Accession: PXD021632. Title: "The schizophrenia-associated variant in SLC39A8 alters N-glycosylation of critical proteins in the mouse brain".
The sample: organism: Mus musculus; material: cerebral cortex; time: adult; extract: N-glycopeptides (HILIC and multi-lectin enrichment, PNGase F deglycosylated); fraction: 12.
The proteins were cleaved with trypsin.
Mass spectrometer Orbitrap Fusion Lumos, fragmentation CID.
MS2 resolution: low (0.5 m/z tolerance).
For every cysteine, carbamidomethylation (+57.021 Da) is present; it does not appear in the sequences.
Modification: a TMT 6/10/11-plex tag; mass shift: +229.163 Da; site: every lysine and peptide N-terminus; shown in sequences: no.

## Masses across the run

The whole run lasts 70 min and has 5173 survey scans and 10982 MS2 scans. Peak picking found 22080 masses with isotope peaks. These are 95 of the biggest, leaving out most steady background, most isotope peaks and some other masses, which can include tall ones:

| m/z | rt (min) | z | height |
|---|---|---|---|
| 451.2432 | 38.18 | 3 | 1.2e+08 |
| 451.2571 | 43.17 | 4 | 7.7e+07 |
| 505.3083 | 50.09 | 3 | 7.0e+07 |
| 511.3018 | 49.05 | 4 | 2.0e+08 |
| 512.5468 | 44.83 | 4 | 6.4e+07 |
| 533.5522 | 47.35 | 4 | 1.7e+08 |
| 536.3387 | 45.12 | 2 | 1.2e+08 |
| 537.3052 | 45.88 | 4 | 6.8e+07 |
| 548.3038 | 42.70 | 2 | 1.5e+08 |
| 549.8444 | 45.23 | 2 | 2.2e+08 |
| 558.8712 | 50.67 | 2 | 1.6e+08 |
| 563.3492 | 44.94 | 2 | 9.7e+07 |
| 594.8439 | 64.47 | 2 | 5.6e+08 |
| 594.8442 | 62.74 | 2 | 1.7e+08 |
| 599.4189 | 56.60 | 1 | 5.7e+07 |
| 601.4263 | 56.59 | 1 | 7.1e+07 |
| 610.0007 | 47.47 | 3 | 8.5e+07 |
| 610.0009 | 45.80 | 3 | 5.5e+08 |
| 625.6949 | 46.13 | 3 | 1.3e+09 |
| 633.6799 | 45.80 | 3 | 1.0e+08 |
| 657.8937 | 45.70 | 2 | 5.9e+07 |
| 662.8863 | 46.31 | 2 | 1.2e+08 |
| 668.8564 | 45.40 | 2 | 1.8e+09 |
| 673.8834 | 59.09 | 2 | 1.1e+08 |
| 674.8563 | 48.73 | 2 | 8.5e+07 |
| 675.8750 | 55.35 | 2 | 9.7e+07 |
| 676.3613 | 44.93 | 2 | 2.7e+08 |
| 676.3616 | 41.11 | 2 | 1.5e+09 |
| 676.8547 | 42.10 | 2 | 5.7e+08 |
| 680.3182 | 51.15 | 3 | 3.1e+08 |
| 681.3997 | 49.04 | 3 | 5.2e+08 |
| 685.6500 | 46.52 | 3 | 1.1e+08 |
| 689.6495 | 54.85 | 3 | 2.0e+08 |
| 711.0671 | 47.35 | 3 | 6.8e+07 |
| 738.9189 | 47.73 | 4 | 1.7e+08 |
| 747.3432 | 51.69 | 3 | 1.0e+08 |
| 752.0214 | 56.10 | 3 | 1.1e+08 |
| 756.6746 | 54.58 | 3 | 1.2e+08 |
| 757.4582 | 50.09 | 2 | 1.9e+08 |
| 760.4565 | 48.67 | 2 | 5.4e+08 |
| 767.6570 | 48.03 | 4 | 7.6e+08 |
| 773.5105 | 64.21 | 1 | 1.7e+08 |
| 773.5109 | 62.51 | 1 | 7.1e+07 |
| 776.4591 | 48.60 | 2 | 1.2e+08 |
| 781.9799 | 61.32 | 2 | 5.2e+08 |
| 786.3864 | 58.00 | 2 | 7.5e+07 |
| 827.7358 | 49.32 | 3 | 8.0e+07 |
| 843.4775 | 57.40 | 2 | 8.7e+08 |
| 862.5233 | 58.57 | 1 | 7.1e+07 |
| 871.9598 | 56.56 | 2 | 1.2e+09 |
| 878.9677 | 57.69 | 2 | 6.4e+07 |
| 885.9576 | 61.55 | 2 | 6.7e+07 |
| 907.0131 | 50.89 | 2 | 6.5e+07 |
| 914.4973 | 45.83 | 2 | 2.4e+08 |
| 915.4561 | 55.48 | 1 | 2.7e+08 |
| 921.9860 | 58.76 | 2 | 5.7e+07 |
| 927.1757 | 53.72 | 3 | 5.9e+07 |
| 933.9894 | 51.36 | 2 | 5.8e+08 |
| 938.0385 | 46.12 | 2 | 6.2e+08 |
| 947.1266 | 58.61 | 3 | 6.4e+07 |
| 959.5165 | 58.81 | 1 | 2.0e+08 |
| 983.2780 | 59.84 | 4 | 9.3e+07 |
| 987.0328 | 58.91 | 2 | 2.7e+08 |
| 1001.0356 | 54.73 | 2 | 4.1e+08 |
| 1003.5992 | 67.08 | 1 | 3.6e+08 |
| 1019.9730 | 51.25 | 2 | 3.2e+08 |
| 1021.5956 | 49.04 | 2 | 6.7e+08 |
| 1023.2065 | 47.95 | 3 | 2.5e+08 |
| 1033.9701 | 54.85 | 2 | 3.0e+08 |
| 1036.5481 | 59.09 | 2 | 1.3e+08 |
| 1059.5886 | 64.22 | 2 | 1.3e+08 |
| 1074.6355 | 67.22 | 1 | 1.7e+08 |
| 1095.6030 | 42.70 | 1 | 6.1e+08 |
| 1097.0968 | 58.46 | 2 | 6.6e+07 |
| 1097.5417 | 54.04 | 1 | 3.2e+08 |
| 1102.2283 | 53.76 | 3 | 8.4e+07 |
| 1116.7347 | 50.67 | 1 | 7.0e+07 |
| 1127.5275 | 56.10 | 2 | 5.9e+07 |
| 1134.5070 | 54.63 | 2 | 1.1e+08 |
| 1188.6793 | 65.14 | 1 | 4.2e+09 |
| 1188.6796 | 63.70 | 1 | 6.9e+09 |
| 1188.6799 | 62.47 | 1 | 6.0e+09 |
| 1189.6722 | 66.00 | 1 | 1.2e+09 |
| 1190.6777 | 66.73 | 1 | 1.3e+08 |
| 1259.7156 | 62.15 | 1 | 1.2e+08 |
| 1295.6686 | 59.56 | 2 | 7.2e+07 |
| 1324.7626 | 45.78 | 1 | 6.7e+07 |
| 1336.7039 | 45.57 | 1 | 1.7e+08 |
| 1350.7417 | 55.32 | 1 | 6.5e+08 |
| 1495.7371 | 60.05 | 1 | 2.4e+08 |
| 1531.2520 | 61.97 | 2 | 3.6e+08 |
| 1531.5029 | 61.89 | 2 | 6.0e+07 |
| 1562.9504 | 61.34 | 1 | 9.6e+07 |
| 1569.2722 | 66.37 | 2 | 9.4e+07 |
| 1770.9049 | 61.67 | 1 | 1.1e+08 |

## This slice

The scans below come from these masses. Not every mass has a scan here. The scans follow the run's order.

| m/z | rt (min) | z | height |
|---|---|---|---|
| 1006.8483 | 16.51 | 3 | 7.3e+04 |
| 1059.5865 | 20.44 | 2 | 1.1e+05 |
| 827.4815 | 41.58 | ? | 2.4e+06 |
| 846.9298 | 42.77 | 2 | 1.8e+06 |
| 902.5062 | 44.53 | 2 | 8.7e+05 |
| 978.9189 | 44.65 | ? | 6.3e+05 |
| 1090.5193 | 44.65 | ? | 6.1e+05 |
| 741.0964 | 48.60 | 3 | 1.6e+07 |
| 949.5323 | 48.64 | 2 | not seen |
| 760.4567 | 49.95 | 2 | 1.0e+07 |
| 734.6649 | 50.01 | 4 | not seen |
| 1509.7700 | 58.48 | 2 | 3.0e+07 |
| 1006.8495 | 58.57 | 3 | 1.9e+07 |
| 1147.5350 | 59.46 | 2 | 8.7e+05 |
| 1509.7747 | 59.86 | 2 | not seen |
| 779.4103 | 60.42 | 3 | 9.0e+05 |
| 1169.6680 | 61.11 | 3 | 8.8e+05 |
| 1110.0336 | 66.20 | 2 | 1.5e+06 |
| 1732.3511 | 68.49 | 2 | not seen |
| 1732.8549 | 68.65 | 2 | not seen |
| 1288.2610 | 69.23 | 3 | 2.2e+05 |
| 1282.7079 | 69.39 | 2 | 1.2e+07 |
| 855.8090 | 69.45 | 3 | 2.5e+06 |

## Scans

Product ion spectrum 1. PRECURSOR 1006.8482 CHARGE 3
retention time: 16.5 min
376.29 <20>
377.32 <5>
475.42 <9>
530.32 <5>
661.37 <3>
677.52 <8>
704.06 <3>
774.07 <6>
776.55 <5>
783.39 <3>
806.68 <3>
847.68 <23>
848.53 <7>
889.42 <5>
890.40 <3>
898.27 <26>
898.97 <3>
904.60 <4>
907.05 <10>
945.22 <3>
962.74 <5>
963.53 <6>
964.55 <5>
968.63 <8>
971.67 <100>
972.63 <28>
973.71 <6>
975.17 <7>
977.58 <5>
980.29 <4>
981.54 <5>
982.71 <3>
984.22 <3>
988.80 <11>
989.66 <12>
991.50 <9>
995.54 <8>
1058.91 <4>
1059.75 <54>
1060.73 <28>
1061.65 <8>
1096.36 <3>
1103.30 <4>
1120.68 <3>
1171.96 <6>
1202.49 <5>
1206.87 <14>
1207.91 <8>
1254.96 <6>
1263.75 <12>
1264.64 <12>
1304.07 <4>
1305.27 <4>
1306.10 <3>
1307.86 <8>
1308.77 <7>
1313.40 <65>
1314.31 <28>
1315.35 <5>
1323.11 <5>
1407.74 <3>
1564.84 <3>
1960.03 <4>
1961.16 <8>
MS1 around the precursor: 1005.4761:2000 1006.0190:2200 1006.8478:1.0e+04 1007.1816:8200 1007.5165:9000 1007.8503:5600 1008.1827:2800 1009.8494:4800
Suggested sequence: NAFGDGLSQSAEGTFTFPADVTTVK
Reliability: very high, 99%
Assignments:
mz,ion
376.29,y1
377.32,y1 M+1
475.42,y2
530.32,y8 2+
677.52,y4
704.06,b12 2+
774.07,b14-H2O 2+
776.55,y5
847.68,b15-H2O 2+
898.27,b16-H2O 2+ or y15-H2O 2+
904.60,b7
907.05,y15 2+ or b16 2+
962.74,y7
971.67,b17-H2O 2+
991.50,b8
1059.75,y8
1060.73,y8 M+1
1171.96,b21 2+
1206.87,y9
1207.91,y9 M+1
1263.75,b23-H2O 2+
1307.86,y10
1308.77,y10 M+1
1313.40,b24-H2O 2+
1564.84,b14
1960.03,b17

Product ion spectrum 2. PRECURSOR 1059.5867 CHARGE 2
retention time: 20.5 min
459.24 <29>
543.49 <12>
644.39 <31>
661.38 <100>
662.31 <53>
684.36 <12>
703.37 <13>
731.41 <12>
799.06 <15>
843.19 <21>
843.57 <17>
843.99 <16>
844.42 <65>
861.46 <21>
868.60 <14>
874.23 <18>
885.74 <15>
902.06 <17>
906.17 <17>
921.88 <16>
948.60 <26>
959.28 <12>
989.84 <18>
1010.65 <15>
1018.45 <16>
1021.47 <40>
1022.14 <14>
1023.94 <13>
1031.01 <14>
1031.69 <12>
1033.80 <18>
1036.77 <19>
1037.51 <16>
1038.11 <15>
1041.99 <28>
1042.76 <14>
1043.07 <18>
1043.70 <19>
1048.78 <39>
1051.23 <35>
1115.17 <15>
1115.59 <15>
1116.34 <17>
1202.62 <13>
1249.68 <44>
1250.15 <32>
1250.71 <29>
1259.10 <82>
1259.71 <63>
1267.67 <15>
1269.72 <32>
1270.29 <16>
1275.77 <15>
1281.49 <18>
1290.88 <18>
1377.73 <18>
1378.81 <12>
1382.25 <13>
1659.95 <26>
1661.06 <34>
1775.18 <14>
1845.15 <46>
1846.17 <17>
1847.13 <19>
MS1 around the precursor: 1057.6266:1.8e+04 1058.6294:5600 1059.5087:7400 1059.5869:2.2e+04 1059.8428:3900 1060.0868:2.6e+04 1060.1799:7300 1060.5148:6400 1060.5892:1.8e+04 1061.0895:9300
Suggested sequence: NDGTILNLYNGLVLDVR
Reliability: low, 45%
Assignments:
mz,ion
459.24,b2
843.57,b6
885.74,y8
1048.78,y9
1275.77,y11
1659.95,y15
1775.18,y16
1845.15,b15
1846.17,b15 M+1

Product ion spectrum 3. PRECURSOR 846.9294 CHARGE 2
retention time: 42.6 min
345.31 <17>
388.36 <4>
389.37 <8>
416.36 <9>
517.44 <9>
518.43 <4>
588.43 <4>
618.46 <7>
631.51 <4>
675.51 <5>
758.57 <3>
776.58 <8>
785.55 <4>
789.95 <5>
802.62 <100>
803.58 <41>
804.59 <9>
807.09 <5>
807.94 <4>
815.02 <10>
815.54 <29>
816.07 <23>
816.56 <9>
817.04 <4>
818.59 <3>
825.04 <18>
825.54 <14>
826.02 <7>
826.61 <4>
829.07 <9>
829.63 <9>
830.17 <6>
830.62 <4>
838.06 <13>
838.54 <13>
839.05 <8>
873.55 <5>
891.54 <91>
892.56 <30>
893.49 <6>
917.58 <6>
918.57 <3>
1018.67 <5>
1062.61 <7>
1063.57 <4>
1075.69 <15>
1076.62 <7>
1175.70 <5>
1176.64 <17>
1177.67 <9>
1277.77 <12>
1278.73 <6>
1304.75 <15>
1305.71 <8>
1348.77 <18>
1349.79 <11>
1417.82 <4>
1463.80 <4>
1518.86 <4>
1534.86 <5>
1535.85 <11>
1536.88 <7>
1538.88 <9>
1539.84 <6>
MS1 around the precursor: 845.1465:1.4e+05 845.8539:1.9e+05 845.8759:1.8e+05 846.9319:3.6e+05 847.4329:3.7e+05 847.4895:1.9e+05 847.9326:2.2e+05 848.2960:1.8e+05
Suggested sequence: DATTGTDGNLELTR
Reliability: very high, 99%
Assignments:
mz,ion
345.31,b1
388.36,a2
389.37,y3
416.36,b2
517.44,b3
518.43,y4
618.46,b4
631.51,y5
675.51,b5
758.57,b6-H2O
776.58,b6
785.55,y7-NH3
802.62,y7
803.58,y7 M+1
838.06,precursor-H2O 2+
873.55,b7-H2O
891.54,b7
892.56,b7 M+1
917.58,y8
918.57,y8 M+1
1018.67,y9
1062.61,b9
1063.57,b9 M+1
1075.69,y10
1076.62,y10 M+1
1175.70,b10
1176.64,y11
1177.67,y11 M+1
1277.77,y12
1278.73,y12 M+1
1304.75,b11
1305.71,b11 M+1
1348.77,y13
1349.79,y13 M+1
1417.82,b12
1518.86,b13

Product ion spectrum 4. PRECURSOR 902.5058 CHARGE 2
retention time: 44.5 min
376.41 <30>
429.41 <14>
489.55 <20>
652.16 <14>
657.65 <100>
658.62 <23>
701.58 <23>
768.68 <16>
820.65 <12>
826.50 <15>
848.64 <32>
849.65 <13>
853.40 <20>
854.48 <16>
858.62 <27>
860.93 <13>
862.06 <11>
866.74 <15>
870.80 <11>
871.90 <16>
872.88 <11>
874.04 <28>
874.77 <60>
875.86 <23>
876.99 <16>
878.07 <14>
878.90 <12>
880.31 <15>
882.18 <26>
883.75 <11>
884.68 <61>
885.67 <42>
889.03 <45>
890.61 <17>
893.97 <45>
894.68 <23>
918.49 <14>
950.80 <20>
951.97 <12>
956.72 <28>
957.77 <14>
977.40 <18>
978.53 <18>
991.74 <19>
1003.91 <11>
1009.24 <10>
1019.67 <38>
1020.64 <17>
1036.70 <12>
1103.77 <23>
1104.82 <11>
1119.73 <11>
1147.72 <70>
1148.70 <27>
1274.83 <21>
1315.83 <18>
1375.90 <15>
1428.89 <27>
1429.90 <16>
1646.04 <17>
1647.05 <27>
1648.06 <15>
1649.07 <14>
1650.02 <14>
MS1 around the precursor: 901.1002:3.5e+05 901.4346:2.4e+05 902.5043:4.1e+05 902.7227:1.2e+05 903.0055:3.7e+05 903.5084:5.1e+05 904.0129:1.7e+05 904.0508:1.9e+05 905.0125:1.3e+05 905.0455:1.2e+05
Suggested sequence: AQTGNFGNQPALK
Reliability: very high, 99%
Assignments:
mz,ion
376.41,y1
429.41,b2
489.55,y2
657.65,y4
658.62,y4 M+1
701.58,b5
768.68,y5-NH3
848.64,b6
849.65,b6 M+1
893.97,precursor-H2O 2+
956.72,y7
957.77,y7 M+1
1019.67,b8
1020.64,b8 M+1
1103.77,y8
1104.82,y8 M+1
1119.73,a9
1147.72,b9
1148.70,b9 M+1
1274.83,y10
1315.83,b11
1375.90,y11
1428.89,b12
1429.90,b12 M+1

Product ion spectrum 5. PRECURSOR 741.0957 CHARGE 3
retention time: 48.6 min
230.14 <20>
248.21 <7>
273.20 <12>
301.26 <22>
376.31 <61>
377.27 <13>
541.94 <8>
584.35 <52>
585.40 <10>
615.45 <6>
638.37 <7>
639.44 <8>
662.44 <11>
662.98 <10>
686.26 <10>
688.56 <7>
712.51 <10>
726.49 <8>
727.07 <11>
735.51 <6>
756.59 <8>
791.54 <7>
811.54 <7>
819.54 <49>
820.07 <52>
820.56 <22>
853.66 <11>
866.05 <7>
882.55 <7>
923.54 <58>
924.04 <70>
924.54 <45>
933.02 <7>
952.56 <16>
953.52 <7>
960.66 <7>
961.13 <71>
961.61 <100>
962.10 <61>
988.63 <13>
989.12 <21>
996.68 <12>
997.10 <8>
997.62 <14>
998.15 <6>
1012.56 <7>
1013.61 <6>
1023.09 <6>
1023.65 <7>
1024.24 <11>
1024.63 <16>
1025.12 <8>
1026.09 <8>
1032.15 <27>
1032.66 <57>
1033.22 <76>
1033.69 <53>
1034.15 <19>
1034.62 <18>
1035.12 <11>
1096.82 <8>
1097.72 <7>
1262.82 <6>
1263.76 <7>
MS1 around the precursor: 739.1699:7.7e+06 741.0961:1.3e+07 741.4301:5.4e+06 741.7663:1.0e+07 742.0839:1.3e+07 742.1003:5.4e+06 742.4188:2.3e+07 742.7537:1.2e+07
Suggested sequence: APADNTVNIKTFDK
Reliability: very high, 99%
Assignments:
mz,ion
273.20,a1
301.26,b1
376.31,y1
377.27,y1 M+1
584.35,b4
585.40,b4 M+1
638.37,y3
662.44,y7 2+
819.54,y10 2+
866.05,b12 2+
923.54,b13 2+
961.13,y13 2+
1012.56,b8
1096.82,y5

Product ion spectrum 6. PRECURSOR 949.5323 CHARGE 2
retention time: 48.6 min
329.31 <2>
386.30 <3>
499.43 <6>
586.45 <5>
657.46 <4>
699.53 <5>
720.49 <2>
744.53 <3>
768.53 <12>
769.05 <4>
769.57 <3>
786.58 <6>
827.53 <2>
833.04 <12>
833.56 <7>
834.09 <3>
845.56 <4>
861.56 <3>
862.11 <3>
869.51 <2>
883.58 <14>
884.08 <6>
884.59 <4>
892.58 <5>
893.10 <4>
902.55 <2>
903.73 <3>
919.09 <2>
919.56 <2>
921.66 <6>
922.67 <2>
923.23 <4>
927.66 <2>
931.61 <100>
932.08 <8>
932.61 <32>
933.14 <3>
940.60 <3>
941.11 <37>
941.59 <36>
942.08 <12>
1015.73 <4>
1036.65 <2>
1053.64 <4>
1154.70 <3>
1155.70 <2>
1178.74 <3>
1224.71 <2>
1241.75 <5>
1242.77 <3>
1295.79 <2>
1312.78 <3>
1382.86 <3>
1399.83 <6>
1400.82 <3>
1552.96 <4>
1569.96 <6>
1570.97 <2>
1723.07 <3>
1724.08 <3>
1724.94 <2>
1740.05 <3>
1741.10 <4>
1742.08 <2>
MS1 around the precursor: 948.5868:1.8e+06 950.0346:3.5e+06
Suggested sequence: VGLSASTGLYKETN
Reliability: very high, 99%
Assignments:
mz,ion
329.31,b1
386.30,b2
499.43,b3
586.45,b4
657.46,b5
720.49,y4
744.53,b6
768.53,b11 2+
827.53,b7-H2O
833.04,b12 2+
845.56,b7
883.58,y5
902.55,b8
940.60,precursor-H2O 2+
1015.73,b9
1036.65,y7-NH3
1053.64,y7
1154.70,y8
1155.70,y8 M+1
1178.74,b10
1224.71,y9-NH3
1241.75,y9
1242.77,y9 M+1
1295.79,y10-NH3
1312.78,y10
1382.86,y11-NH3
1399.83,y11
1400.82,y11 M+1
1552.96,y13-NH3
1569.96,y13
1570.97,y13 M+1

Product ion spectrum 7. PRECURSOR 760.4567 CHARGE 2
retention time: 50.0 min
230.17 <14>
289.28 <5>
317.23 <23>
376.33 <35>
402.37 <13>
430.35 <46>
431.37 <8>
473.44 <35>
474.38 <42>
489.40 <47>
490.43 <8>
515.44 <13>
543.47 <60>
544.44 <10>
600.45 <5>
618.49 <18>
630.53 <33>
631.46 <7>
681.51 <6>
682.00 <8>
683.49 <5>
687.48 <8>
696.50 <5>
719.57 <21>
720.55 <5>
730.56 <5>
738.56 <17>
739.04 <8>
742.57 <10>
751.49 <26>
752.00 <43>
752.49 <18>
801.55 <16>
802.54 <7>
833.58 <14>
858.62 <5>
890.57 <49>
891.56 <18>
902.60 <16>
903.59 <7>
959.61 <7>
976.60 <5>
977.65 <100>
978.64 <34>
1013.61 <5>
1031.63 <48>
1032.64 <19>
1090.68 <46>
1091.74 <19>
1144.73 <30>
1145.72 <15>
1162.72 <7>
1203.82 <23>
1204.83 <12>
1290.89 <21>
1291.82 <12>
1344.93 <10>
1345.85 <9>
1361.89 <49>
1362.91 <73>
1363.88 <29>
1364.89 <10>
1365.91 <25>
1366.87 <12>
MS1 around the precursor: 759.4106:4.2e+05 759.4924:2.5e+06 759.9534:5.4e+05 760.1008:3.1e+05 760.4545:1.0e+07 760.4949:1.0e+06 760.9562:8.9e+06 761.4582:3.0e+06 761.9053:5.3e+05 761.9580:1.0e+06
Suggested sequence: SLLSGNTELK
Reliability: very high, 99%
Assignments:
mz,ion
289.28,a1
317.23,b1
376.33,y1
402.37,a2
430.35,b2
431.37,b2 M+1
489.40,y2
490.43,y2 M+1
515.44,a3
543.47,b3
544.44,b3 M+1
600.45,y3-H2O
618.49,y3
630.53,b4
631.46,b4 M+1
687.48,b5
719.57,y4
720.55,y4 M+1
751.49,precursor-H2O 2+
801.55,b6
802.54,b6 M+1
833.58,y5
890.57,y6
891.56,y6 M+1
902.60,b7
903.59,b7 M+1
959.61,y7-H2O
977.65,y7
978.64,y7 M+1
1013.61,b8-H2O
1031.63,b8
1032.64,b8 M+1
1090.68,y8
1091.74,y8 M+1
1144.73,b9
1145.72,b9 M+1
1203.82,y9
1204.83,y9 M+1

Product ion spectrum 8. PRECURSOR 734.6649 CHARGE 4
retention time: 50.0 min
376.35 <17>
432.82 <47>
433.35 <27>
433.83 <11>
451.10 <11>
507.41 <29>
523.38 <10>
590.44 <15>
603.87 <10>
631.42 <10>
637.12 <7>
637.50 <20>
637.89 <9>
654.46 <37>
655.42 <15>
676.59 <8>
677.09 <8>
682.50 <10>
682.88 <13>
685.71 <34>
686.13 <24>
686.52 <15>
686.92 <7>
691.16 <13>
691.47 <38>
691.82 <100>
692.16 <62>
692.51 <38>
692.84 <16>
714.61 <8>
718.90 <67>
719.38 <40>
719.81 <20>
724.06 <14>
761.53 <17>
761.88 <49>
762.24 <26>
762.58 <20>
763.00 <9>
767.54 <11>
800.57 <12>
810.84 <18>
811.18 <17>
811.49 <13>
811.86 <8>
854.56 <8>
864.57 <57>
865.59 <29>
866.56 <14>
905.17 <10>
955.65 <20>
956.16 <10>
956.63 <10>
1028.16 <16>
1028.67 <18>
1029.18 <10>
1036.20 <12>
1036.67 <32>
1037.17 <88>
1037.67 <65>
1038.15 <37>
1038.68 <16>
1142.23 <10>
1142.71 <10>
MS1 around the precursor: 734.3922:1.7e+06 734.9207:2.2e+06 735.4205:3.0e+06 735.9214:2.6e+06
Suggested sequence: PKPPKNESLETYPLM(ox)MK
Reliability: low, 55%
Close rivals: PKPPKNESLETYPLMM(ox)K (very low, 30%)
Same sequence; the site is what is uncertain.
Assignments, assuming the first:
mz,ion
376.35,y1
432.82,y5 2+
507.41,y2
637.12,b11 3+
654.46,y3
655.42,y3 M+1
686.13,y9 2+
691.82,b12 3+
719.38,y14 3+
724.06,b13 3+
761.88,b14 3+
767.54,y4
854.56,b16 3+
864.57,y5
865.59,y5 M+1
1036.67,b12 2+

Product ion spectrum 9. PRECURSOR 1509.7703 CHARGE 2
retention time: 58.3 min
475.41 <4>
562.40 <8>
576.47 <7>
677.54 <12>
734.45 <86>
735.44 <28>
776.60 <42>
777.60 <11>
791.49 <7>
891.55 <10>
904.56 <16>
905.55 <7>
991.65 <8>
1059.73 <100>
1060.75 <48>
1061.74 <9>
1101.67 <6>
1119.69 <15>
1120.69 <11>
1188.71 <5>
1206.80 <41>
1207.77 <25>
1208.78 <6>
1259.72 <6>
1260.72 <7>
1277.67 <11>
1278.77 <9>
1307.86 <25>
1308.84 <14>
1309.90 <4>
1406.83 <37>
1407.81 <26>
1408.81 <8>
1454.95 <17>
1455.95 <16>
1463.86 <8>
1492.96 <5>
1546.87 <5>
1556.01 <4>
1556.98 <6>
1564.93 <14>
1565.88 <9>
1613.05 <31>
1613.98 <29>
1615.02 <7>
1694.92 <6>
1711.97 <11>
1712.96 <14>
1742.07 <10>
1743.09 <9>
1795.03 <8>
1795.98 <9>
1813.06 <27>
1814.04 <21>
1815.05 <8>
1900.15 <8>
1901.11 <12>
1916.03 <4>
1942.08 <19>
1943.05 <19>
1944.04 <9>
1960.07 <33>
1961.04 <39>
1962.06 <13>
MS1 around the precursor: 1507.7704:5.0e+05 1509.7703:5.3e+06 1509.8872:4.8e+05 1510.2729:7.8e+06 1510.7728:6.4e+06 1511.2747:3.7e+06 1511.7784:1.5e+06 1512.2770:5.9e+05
Same neutral mass as scan 1, at another charge, but 42 min later. Shared peaks include that scan's b14, b17, y2, y4, y5, y8, y9 and y10.
Suggested sequence: NAFGDGLSQSAEGTFTFPADVTTVK
Reliability: very high, 99%
Assignments:
mz,ion
475.41,y2
562.40,b3
576.47,y3
677.54,y4
734.45,b5
735.44,b5 M+1
776.60,y5
777.60,y5 M+1
791.49,b6
891.55,y6
904.56,b7
905.55,b7 M+1
991.65,b8
1059.73,y8
1060.75,y8 M+1
1101.67,b9-H2O
1119.69,b9
1120.69,b9 M+1
1188.71,b10-H2O
1206.80,y9
1207.77,y9 M+1
1259.72,b11-H2O
1260.72,b11-NH3
1277.67,b11
1278.77,b11 M+1
1307.86,y10
1308.84,y10 M+1
1406.83,b12
1407.81,b12 M+1
1454.95,y11
1455.95,y11 M+1
1463.86,b13
1546.87,b14-H2O
1556.01,y12
1564.93,b14
1565.88,b14 M+1
1613.05,y13
1613.98,y13 M+1
1694.92,b15-NH3
1711.97,b15
1712.96,b15 M+1
1742.07,y14
1743.09,y14 M+1
1795.03,y15-H2O or b16-H2O
1813.06,y15
1814.04,y15 M+1
1900.15,y16
1942.08,b17-H2O
1960.07,b17
1961.04,b17 M+1

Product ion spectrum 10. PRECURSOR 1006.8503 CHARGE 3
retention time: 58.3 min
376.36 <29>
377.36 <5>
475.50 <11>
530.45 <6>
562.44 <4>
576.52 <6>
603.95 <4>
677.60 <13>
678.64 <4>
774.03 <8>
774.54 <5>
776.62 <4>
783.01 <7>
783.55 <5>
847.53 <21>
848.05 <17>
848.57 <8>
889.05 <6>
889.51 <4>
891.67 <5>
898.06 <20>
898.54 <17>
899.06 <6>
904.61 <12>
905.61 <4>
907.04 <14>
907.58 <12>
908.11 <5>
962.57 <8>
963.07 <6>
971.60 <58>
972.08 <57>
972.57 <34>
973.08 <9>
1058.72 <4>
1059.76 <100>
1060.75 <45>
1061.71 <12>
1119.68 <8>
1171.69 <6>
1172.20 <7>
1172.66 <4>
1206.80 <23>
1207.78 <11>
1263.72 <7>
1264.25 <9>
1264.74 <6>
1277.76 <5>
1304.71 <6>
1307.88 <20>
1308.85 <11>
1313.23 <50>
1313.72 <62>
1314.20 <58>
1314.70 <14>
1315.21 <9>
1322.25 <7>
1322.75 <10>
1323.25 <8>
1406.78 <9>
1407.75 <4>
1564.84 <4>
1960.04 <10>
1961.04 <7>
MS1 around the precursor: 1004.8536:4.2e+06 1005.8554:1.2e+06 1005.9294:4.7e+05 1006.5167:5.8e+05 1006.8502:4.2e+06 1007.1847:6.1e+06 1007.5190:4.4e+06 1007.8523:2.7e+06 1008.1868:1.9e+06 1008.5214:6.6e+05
Same neutral mass as scan 9, in a different charge state and at about the same time. Recurring here: that scan's y2, y3, y4, y5, y6, y8, y9 and y10.
Suggested sequence: NAFGDGLSQSAEGTFTFPADVTTVK
Reliability: very high, 99%
Assignments:
mz,ion
376.36,y1
377.36,y1 M+1
475.50,y2
530.45,y8 2+
562.44,b3
576.52,y3
677.60,y4
678.64,y4 M+1
774.03,b14-H2O 2+
776.62,y5
783.01,b14 2+
847.53,b15-H2O 2+
891.67,y6
898.06,b16-H2O 2+ or y15-H2O 2+
904.61,b7
905.61,b7 M+1
907.04,b16 2+ or y15 2+
962.57,y7
971.60,b17-H2O 2+
1059.76,y8
1060.75,y8 M+1
1119.68,b9
1171.69,b21 2+
1206.80,y9
1207.78,y9 M+1
1263.72,b23-H2O 2+
1277.76,b11
1307.88,y10
1308.85,y10 M+1
1313.23,b24-H2O 2+
1322.25,b24 2+
1406.78,b12
1407.75,b12 M+1
1564.84,b14
1960.04,b17
1961.04,b17 M+1

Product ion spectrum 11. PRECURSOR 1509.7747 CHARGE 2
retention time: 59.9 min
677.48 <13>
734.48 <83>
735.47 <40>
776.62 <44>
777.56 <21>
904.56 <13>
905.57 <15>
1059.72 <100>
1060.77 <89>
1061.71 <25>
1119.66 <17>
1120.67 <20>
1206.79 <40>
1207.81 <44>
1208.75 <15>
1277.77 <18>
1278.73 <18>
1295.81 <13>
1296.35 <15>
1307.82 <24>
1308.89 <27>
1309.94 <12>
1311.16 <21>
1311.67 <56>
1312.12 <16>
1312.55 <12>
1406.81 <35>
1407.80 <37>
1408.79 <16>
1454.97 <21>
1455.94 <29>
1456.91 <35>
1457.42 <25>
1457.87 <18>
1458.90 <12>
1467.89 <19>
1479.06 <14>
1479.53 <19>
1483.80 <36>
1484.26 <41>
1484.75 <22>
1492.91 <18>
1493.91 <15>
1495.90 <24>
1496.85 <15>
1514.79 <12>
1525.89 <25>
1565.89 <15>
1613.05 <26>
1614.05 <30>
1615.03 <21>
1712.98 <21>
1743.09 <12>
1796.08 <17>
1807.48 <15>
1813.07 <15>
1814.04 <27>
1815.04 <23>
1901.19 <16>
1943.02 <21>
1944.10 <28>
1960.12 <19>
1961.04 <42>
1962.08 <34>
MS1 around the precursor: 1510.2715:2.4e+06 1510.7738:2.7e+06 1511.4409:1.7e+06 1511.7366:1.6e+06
Same neutral mass as scan 10, in a different charge state, but 2 min later. The peaks in common include scan 10's b11, b12, b17, y4, y5, y8, y9 and y10.
Suggested sequence: NAFGDGLSQSAEGTFTFPADVTTVK
Reliability: very high, 99%
Assignments:
mz,ion
677.48,y4
734.48,b5
735.47,b5 M+1
776.62,y5
777.56,y5 M+1
904.56,b7
1059.72,y8
1119.66,b9
1206.79,y9
1277.77,b11
1307.82,y10
1406.81,b12
1407.80,b12 M+1
1454.97,y11
1613.05,y13
1614.05,y13 M+1
1796.08,y15-NH3 or b16-NH3
1813.07,y15
1943.02,b17-NH3
1944.10,b17-NH3 M+1
1960.12,b17

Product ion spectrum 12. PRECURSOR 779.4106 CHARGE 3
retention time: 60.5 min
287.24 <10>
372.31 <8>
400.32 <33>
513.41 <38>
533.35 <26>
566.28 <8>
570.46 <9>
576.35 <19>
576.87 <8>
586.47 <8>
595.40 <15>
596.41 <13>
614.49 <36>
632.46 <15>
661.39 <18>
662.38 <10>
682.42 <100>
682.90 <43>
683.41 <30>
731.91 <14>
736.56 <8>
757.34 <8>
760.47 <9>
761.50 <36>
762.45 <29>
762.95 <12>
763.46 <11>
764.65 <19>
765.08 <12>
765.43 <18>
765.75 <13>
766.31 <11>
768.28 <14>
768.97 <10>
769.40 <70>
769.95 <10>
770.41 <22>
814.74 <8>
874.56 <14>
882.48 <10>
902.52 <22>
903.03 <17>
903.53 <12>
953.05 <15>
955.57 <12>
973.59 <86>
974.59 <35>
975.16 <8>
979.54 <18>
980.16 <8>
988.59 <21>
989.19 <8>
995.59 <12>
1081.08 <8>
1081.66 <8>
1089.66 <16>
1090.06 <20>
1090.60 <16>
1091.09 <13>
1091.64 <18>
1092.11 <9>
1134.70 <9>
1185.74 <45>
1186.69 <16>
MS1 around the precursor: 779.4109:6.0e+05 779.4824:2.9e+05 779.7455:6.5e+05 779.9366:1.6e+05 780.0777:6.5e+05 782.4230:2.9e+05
Suggested sequence: TCYDLLRPDVVLETAWR
Reliability: very high, 99%
Assignments:
mz,ion
533.35,y4
576.35,b7 2+
682.42,b9 2+
731.91,b10 2+
757.34,y6-H2O
769.40,b4
874.56,y7
882.48,b5
902.52,b13 2+
953.05,b14 2+
973.59,y8
974.59,y8 M+1
988.59,b15 2+
995.59,b6
1081.66,b16 2+
1134.70,b7-NH3
1185.74,y10
1186.69,y10 M+1

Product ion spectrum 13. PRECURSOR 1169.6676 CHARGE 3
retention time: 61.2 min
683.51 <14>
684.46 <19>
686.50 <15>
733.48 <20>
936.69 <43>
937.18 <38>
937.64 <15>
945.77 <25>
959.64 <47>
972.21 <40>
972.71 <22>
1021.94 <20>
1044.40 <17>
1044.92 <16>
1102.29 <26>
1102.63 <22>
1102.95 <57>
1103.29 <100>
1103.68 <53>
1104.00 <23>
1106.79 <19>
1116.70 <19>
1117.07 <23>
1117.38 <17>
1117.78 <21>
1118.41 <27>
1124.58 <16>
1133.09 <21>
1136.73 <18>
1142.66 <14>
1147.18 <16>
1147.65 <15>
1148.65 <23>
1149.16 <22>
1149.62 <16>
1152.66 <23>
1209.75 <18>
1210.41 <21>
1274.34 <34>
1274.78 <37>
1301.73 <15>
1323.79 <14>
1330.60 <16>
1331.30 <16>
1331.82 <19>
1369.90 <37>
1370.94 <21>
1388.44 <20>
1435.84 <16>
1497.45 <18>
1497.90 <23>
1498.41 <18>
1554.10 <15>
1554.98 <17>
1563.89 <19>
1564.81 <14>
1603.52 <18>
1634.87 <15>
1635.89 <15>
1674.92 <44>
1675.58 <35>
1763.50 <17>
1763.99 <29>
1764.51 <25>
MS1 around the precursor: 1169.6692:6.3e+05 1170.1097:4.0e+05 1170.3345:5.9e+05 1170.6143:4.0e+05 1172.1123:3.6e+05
Suggested sequence: AVISMLN(deam)ETMNEAPEETKIVIKK isolated at M+1
Reliability: high, 85%
Assignments:
mz,ion
733.48,y2
936.69,y10 2+
945.77,y4
959.64,b7
972.21,y11 2+
1209.75,y15 2+
1274.34,y16 2+
1330.60,b20 2+
1331.82,y17 2+
1388.44,y18 2+
1497.45,y20 2+
1554.10,y21 2+
1563.89,b12
1564.81,b12 M+1
1603.52,y22 2+
1634.87,b13
1635.89,b13 M+1

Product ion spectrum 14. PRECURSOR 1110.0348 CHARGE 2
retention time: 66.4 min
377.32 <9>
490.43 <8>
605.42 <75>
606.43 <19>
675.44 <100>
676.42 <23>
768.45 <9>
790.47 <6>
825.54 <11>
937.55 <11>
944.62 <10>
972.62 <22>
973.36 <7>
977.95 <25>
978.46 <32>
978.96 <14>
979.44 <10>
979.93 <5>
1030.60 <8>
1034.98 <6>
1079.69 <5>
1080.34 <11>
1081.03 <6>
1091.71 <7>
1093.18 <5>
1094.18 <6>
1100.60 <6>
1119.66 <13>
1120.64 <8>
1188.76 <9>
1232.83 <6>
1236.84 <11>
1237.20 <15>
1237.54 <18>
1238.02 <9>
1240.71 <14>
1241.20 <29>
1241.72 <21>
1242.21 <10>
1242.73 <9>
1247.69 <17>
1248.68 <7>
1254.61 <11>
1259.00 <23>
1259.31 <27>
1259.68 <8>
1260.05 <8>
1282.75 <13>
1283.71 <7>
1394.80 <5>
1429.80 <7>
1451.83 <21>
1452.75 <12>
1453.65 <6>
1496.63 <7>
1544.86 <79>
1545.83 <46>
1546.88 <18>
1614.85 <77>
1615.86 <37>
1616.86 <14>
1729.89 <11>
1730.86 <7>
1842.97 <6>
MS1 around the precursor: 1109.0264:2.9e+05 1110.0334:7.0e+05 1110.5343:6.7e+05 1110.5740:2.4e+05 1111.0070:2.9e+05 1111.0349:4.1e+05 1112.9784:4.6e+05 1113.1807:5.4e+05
Suggested sequence: FLDYGFFYFDGSEVQR
Reliability: very high, 99%
Assignments:
mz,ion
377.32,b1
490.43,b2
605.42,b3
606.43,b3 M+1
675.44,y6
676.42,y6 M+1
768.45,b4
790.47,y7
825.54,b5
937.55,y8
944.62,a6
972.62,b6
1091.71,a7
1100.60,y9
1119.66,b7
1120.64,b7 M+1
1247.69,y10
1248.68,y10 M+1
1282.75,b8
1283.71,b8 M+1
1394.80,y11
1429.80,b9
1451.83,y12
1452.75,y12 M+1
1544.86,b10
1545.83,b10 M+1
1614.85,y13
1615.86,y13 M+1
1729.89,y14
1730.86,y14 M+1
1842.97,y15

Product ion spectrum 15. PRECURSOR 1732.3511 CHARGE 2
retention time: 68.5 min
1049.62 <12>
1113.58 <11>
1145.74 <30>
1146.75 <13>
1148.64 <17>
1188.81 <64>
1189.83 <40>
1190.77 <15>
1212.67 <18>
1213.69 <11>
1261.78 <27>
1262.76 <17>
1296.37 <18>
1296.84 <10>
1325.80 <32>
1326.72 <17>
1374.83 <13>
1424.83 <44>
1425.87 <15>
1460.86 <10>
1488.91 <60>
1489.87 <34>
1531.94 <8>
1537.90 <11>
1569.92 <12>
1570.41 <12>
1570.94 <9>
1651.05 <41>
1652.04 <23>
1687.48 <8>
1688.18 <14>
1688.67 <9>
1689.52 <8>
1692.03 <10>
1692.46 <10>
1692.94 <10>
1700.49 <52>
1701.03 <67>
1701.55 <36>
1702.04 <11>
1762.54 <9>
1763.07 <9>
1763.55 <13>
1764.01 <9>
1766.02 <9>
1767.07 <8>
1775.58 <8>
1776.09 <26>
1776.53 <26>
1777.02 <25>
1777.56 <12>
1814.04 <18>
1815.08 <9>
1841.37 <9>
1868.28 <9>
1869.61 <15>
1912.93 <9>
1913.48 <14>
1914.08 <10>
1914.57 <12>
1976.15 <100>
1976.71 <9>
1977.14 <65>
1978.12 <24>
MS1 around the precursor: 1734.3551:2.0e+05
Suggested sequence: EPSMM(ox)EYVLYPLDLYNDSAYYALTK
Reliability: low, 50%
Close rivals: EPSM(ox)MEYVLYPLDLYNDSAYYALTK (very low, 35%)
Same sequence; the site is what is uncertain.
Assignments, assuming the first:
mz,ion
1113.58,b7
1145.74,y8
1146.75,y8 M+1
1212.67,b8
1213.69,b8 M+1
1325.80,b9
1326.72,b9 M+1
1374.83,y10
1460.86,a10
1488.91,b10
1489.87,b10 M+1
1537.90,y11
1651.05,y12
1652.04,y12 M+1
1766.02,y13
1767.07,y13 M+1
1814.04,b13
1815.08,b13 M+1
1976.15,y15

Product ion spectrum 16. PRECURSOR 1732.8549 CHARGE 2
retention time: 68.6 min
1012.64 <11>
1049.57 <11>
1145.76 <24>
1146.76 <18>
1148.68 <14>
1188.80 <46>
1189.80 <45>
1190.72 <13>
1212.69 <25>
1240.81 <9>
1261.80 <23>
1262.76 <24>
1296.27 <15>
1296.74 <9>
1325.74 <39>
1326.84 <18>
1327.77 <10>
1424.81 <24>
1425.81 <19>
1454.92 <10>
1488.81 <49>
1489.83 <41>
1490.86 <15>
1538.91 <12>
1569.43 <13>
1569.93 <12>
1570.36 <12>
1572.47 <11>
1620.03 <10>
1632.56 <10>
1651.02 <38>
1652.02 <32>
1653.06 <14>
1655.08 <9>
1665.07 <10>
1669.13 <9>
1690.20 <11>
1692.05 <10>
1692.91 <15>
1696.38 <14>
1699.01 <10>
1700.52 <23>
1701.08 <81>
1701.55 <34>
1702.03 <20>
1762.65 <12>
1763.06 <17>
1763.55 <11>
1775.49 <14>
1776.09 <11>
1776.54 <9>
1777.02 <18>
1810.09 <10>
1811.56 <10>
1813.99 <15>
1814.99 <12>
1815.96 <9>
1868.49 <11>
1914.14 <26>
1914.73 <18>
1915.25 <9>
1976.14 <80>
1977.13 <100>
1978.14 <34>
Suggested sequence: EPSMM(ox)EYVLYPLDLYNDSAYYALTK isolated at M+1
Reliability: very low, 35%
Close rivals: EPSM(ox)MEYVLYPLDLYNDSAYYALTK isolated at M+1 (very low, 25%)
Same sequence; the site is what is uncertain.
Assignments, assuming the first:
mz,ion
1145.76,y8
1146.76,y8 M+1
1212.69,b8
1325.74,b9
1326.84,b9 M+1
1488.81,b10
1489.83,b10 M+1
1651.02,y12
1652.02,y12 M+1
1699.01,b12
1813.99,b13
1814.99,b13 M+1
1976.14,y15
1977.13,y15 M+1

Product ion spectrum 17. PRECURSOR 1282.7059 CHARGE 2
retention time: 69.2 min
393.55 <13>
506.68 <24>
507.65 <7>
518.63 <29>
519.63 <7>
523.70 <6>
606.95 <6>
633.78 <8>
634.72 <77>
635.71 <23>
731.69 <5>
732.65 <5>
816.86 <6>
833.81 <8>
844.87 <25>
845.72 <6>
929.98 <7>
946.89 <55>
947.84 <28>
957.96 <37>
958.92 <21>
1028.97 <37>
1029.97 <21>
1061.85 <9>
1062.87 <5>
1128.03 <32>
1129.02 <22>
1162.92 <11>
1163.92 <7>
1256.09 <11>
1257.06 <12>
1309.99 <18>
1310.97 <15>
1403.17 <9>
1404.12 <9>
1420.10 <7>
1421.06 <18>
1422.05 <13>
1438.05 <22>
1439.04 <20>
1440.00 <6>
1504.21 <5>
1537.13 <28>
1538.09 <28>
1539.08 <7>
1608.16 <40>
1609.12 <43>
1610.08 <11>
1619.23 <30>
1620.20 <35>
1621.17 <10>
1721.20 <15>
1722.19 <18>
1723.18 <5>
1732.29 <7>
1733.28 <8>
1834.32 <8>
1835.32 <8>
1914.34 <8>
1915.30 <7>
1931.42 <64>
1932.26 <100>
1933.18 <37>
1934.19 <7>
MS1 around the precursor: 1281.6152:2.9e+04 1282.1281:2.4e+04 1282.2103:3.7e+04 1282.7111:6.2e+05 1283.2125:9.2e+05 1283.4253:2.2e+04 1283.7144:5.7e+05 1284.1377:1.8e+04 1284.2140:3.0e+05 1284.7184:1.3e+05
Suggested sequence: YLQPLLAVQFTN(deam)LTVDTEIR
Reliability: very high, 98%
Assignments:
mz,ion
393.55,b1
506.68,b2
507.65,b2 M+1
518.63,y4
519.63,y4 M+1
633.78,y5
634.72,b3
635.71,b3 M+1
731.69,b4
816.86,a5
833.81,y7
844.87,b5
845.72,b5 M+1
929.98,a6
946.89,y8
947.84,y8 M+1
957.96,b6
958.92,b6 M+1
1028.97,b7
1029.97,b7 M+1
1061.85,y9
1062.87,y9 M+1
1128.03,b8
1129.02,b8 M+1
1162.92,y10
1163.92,y10 M+1
1256.09,b9
1309.99,y11
1310.97,y11 M+1
1403.17,b10
1404.12,b10 M+1
1420.10,y12-H2O
1421.06,y12-NH3
1422.05,y12-NH3 M+1
1438.05,y12
1439.04,y12 M+1
1504.21,b11
1537.13,y13
1538.09,y13 M+1
1608.16,y14
1609.12,y14 M+1
1619.23,b12
1620.20,b12 M+1
1721.20,y15
1722.19,y15 M+1
1732.29,b13
1733.28,b13 M+1
1834.32,y16
1835.32,y16 M+1
1914.34,y17-NH3 or b15-H2O
1931.42,y17
1932.26,b15
1933.18,b15 M+1

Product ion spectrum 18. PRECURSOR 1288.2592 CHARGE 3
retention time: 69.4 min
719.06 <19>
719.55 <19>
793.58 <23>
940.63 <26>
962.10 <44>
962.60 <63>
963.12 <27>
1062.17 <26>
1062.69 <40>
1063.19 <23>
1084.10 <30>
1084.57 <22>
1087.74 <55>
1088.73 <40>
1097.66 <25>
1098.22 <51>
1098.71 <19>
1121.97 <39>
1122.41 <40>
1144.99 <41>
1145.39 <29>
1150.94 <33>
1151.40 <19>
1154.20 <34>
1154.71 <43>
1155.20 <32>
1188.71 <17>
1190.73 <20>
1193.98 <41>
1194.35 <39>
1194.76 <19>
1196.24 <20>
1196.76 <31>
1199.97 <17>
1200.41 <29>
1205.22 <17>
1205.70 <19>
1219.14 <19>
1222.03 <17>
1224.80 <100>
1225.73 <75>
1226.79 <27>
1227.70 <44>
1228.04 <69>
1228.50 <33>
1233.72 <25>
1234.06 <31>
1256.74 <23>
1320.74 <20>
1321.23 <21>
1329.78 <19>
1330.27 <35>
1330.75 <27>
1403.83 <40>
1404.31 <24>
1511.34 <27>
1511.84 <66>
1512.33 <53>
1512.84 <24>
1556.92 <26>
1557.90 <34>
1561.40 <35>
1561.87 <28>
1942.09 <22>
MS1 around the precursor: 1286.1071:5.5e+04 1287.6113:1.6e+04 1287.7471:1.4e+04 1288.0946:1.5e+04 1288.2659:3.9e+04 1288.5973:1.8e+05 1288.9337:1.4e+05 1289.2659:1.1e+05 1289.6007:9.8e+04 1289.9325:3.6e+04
Suggested sequence: AGNSAYFFHPDNQEDAEAITHLFTDVQNSFTF
Reliability: high, 90%
Assignments:
mz,ion
719.06,b11 2+
793.58,b6
940.63,b7
962.10,b15 2+
1062.17,b17 2+
1087.74,b8
1088.73,b8 M+1
1097.66,b18 2+
1154.20,b19 2+
1205.70,y10 or y21-NH3 2+
1224.80,b9
1225.73,b9 M+1
1329.78,b22 2+
1511.34,b25 2+
1556.92,y13

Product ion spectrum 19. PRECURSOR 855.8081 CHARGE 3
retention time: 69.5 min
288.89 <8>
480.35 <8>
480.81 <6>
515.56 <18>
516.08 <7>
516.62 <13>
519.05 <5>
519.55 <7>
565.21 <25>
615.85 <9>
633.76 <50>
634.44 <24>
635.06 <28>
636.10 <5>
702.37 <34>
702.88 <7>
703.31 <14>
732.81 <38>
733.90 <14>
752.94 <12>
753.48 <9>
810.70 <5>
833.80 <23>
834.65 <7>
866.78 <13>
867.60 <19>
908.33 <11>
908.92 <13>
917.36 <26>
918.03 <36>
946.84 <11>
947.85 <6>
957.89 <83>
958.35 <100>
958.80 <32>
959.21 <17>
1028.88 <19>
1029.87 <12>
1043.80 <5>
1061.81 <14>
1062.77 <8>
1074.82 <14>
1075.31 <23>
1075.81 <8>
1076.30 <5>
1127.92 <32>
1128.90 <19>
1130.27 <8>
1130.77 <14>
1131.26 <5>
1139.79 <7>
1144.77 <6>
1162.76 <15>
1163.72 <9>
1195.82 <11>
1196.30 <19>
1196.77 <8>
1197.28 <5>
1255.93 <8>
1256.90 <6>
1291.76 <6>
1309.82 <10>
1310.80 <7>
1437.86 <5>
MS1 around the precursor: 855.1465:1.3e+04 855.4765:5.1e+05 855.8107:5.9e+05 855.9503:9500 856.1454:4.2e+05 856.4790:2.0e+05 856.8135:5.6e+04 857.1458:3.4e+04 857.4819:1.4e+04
Suggested sequence: YLQPLLAVQFTN(deam)LTVDTEIR isolated at M+1
Reliability: very low, 30%
Close rivals: YLQPLLAVQ(deam)FTN(deam)LTVDTEIR (very low, 25%); YLQ(deam)PLLAVQFTN(deam)LTVDTEIR (very low, 20%)
Assignments, assuming the first:
mz,ion
633.76,y5
634.44,b3
702.37,b10 2+
732.81,y6
733.90,y6 M+1
752.94,b11 2+
833.80,y7
834.65,y7 M+1
866.78,b13 2+
908.33,b14-H2O 2+
917.36,b14 2+
946.84,y8
947.85,y8 M+1
957.89,b6
1028.88,b7
1029.87,b7 M+1
1043.80,y9-H2O
1061.81,y9
1062.77,y9 M+1
1074.82,b17 2+
1127.92,b8
1128.90,b8 M+1
1130.27,b18-H2O 2+
1144.77,y10-H2O
1162.76,y10
1163.72,y10 M+1
1195.82,b19 2+
1255.93,b9
1256.90,b9 M+1
1309.82,y11
1310.80,y11 M+1
1437.86,y12

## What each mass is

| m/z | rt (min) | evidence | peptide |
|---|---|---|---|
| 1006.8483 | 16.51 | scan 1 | NAFGDGLSQSAEGTFTFPADVTTVK |
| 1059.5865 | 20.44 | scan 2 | NDGTILNLYNGLVLDVR (only a guess) |
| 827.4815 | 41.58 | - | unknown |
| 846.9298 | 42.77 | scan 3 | DATTGTDGNLELTR |
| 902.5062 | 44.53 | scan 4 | AQTGNFGNQPALK |
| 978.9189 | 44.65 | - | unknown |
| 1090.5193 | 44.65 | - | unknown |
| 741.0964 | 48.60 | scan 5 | APADNTVNIKTFDK |
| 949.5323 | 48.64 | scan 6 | VGLSASTGLYKETN |
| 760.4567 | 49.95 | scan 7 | SLLSGNTELK |
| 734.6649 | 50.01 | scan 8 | PKPPKNESLETYPLM(ox)MK (site uncertain) |
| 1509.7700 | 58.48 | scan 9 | NAFGDGLSQSAEGTFTFPADVTTVK |
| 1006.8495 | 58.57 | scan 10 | NAFGDGLSQSAEGTFTFPADVTTVK |
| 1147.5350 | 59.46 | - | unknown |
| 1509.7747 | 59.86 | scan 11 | NAFGDGLSQSAEGTFTFPADVTTVK |
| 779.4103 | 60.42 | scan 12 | TCYDLLRPDVVLETAWR |
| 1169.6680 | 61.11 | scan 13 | AVISMLN(deam)ETMNEAPEETKIVIKK isolated at M+1 |
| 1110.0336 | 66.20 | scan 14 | FLDYGFFYFDGSEVQR |
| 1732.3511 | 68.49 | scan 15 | EPSMM(ox)EYVLYPLDLYNDSAYYALTK (site uncertain) |
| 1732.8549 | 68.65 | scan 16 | EPSMM(ox)EYVLYPLDLYNDSAYYALTK isolated at M+1 (only a guess) |
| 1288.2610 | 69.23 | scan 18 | AGNSAYFFHPDNQEDAEAITHLFTDVQNSFTF |
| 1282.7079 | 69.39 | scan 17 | YLQPLLAVQFTN(deam)LTVDTEIR |
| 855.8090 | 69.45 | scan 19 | YLQPLLAVQFTN(deam)LTVDTEIR isolated at M+1 (only a guess) |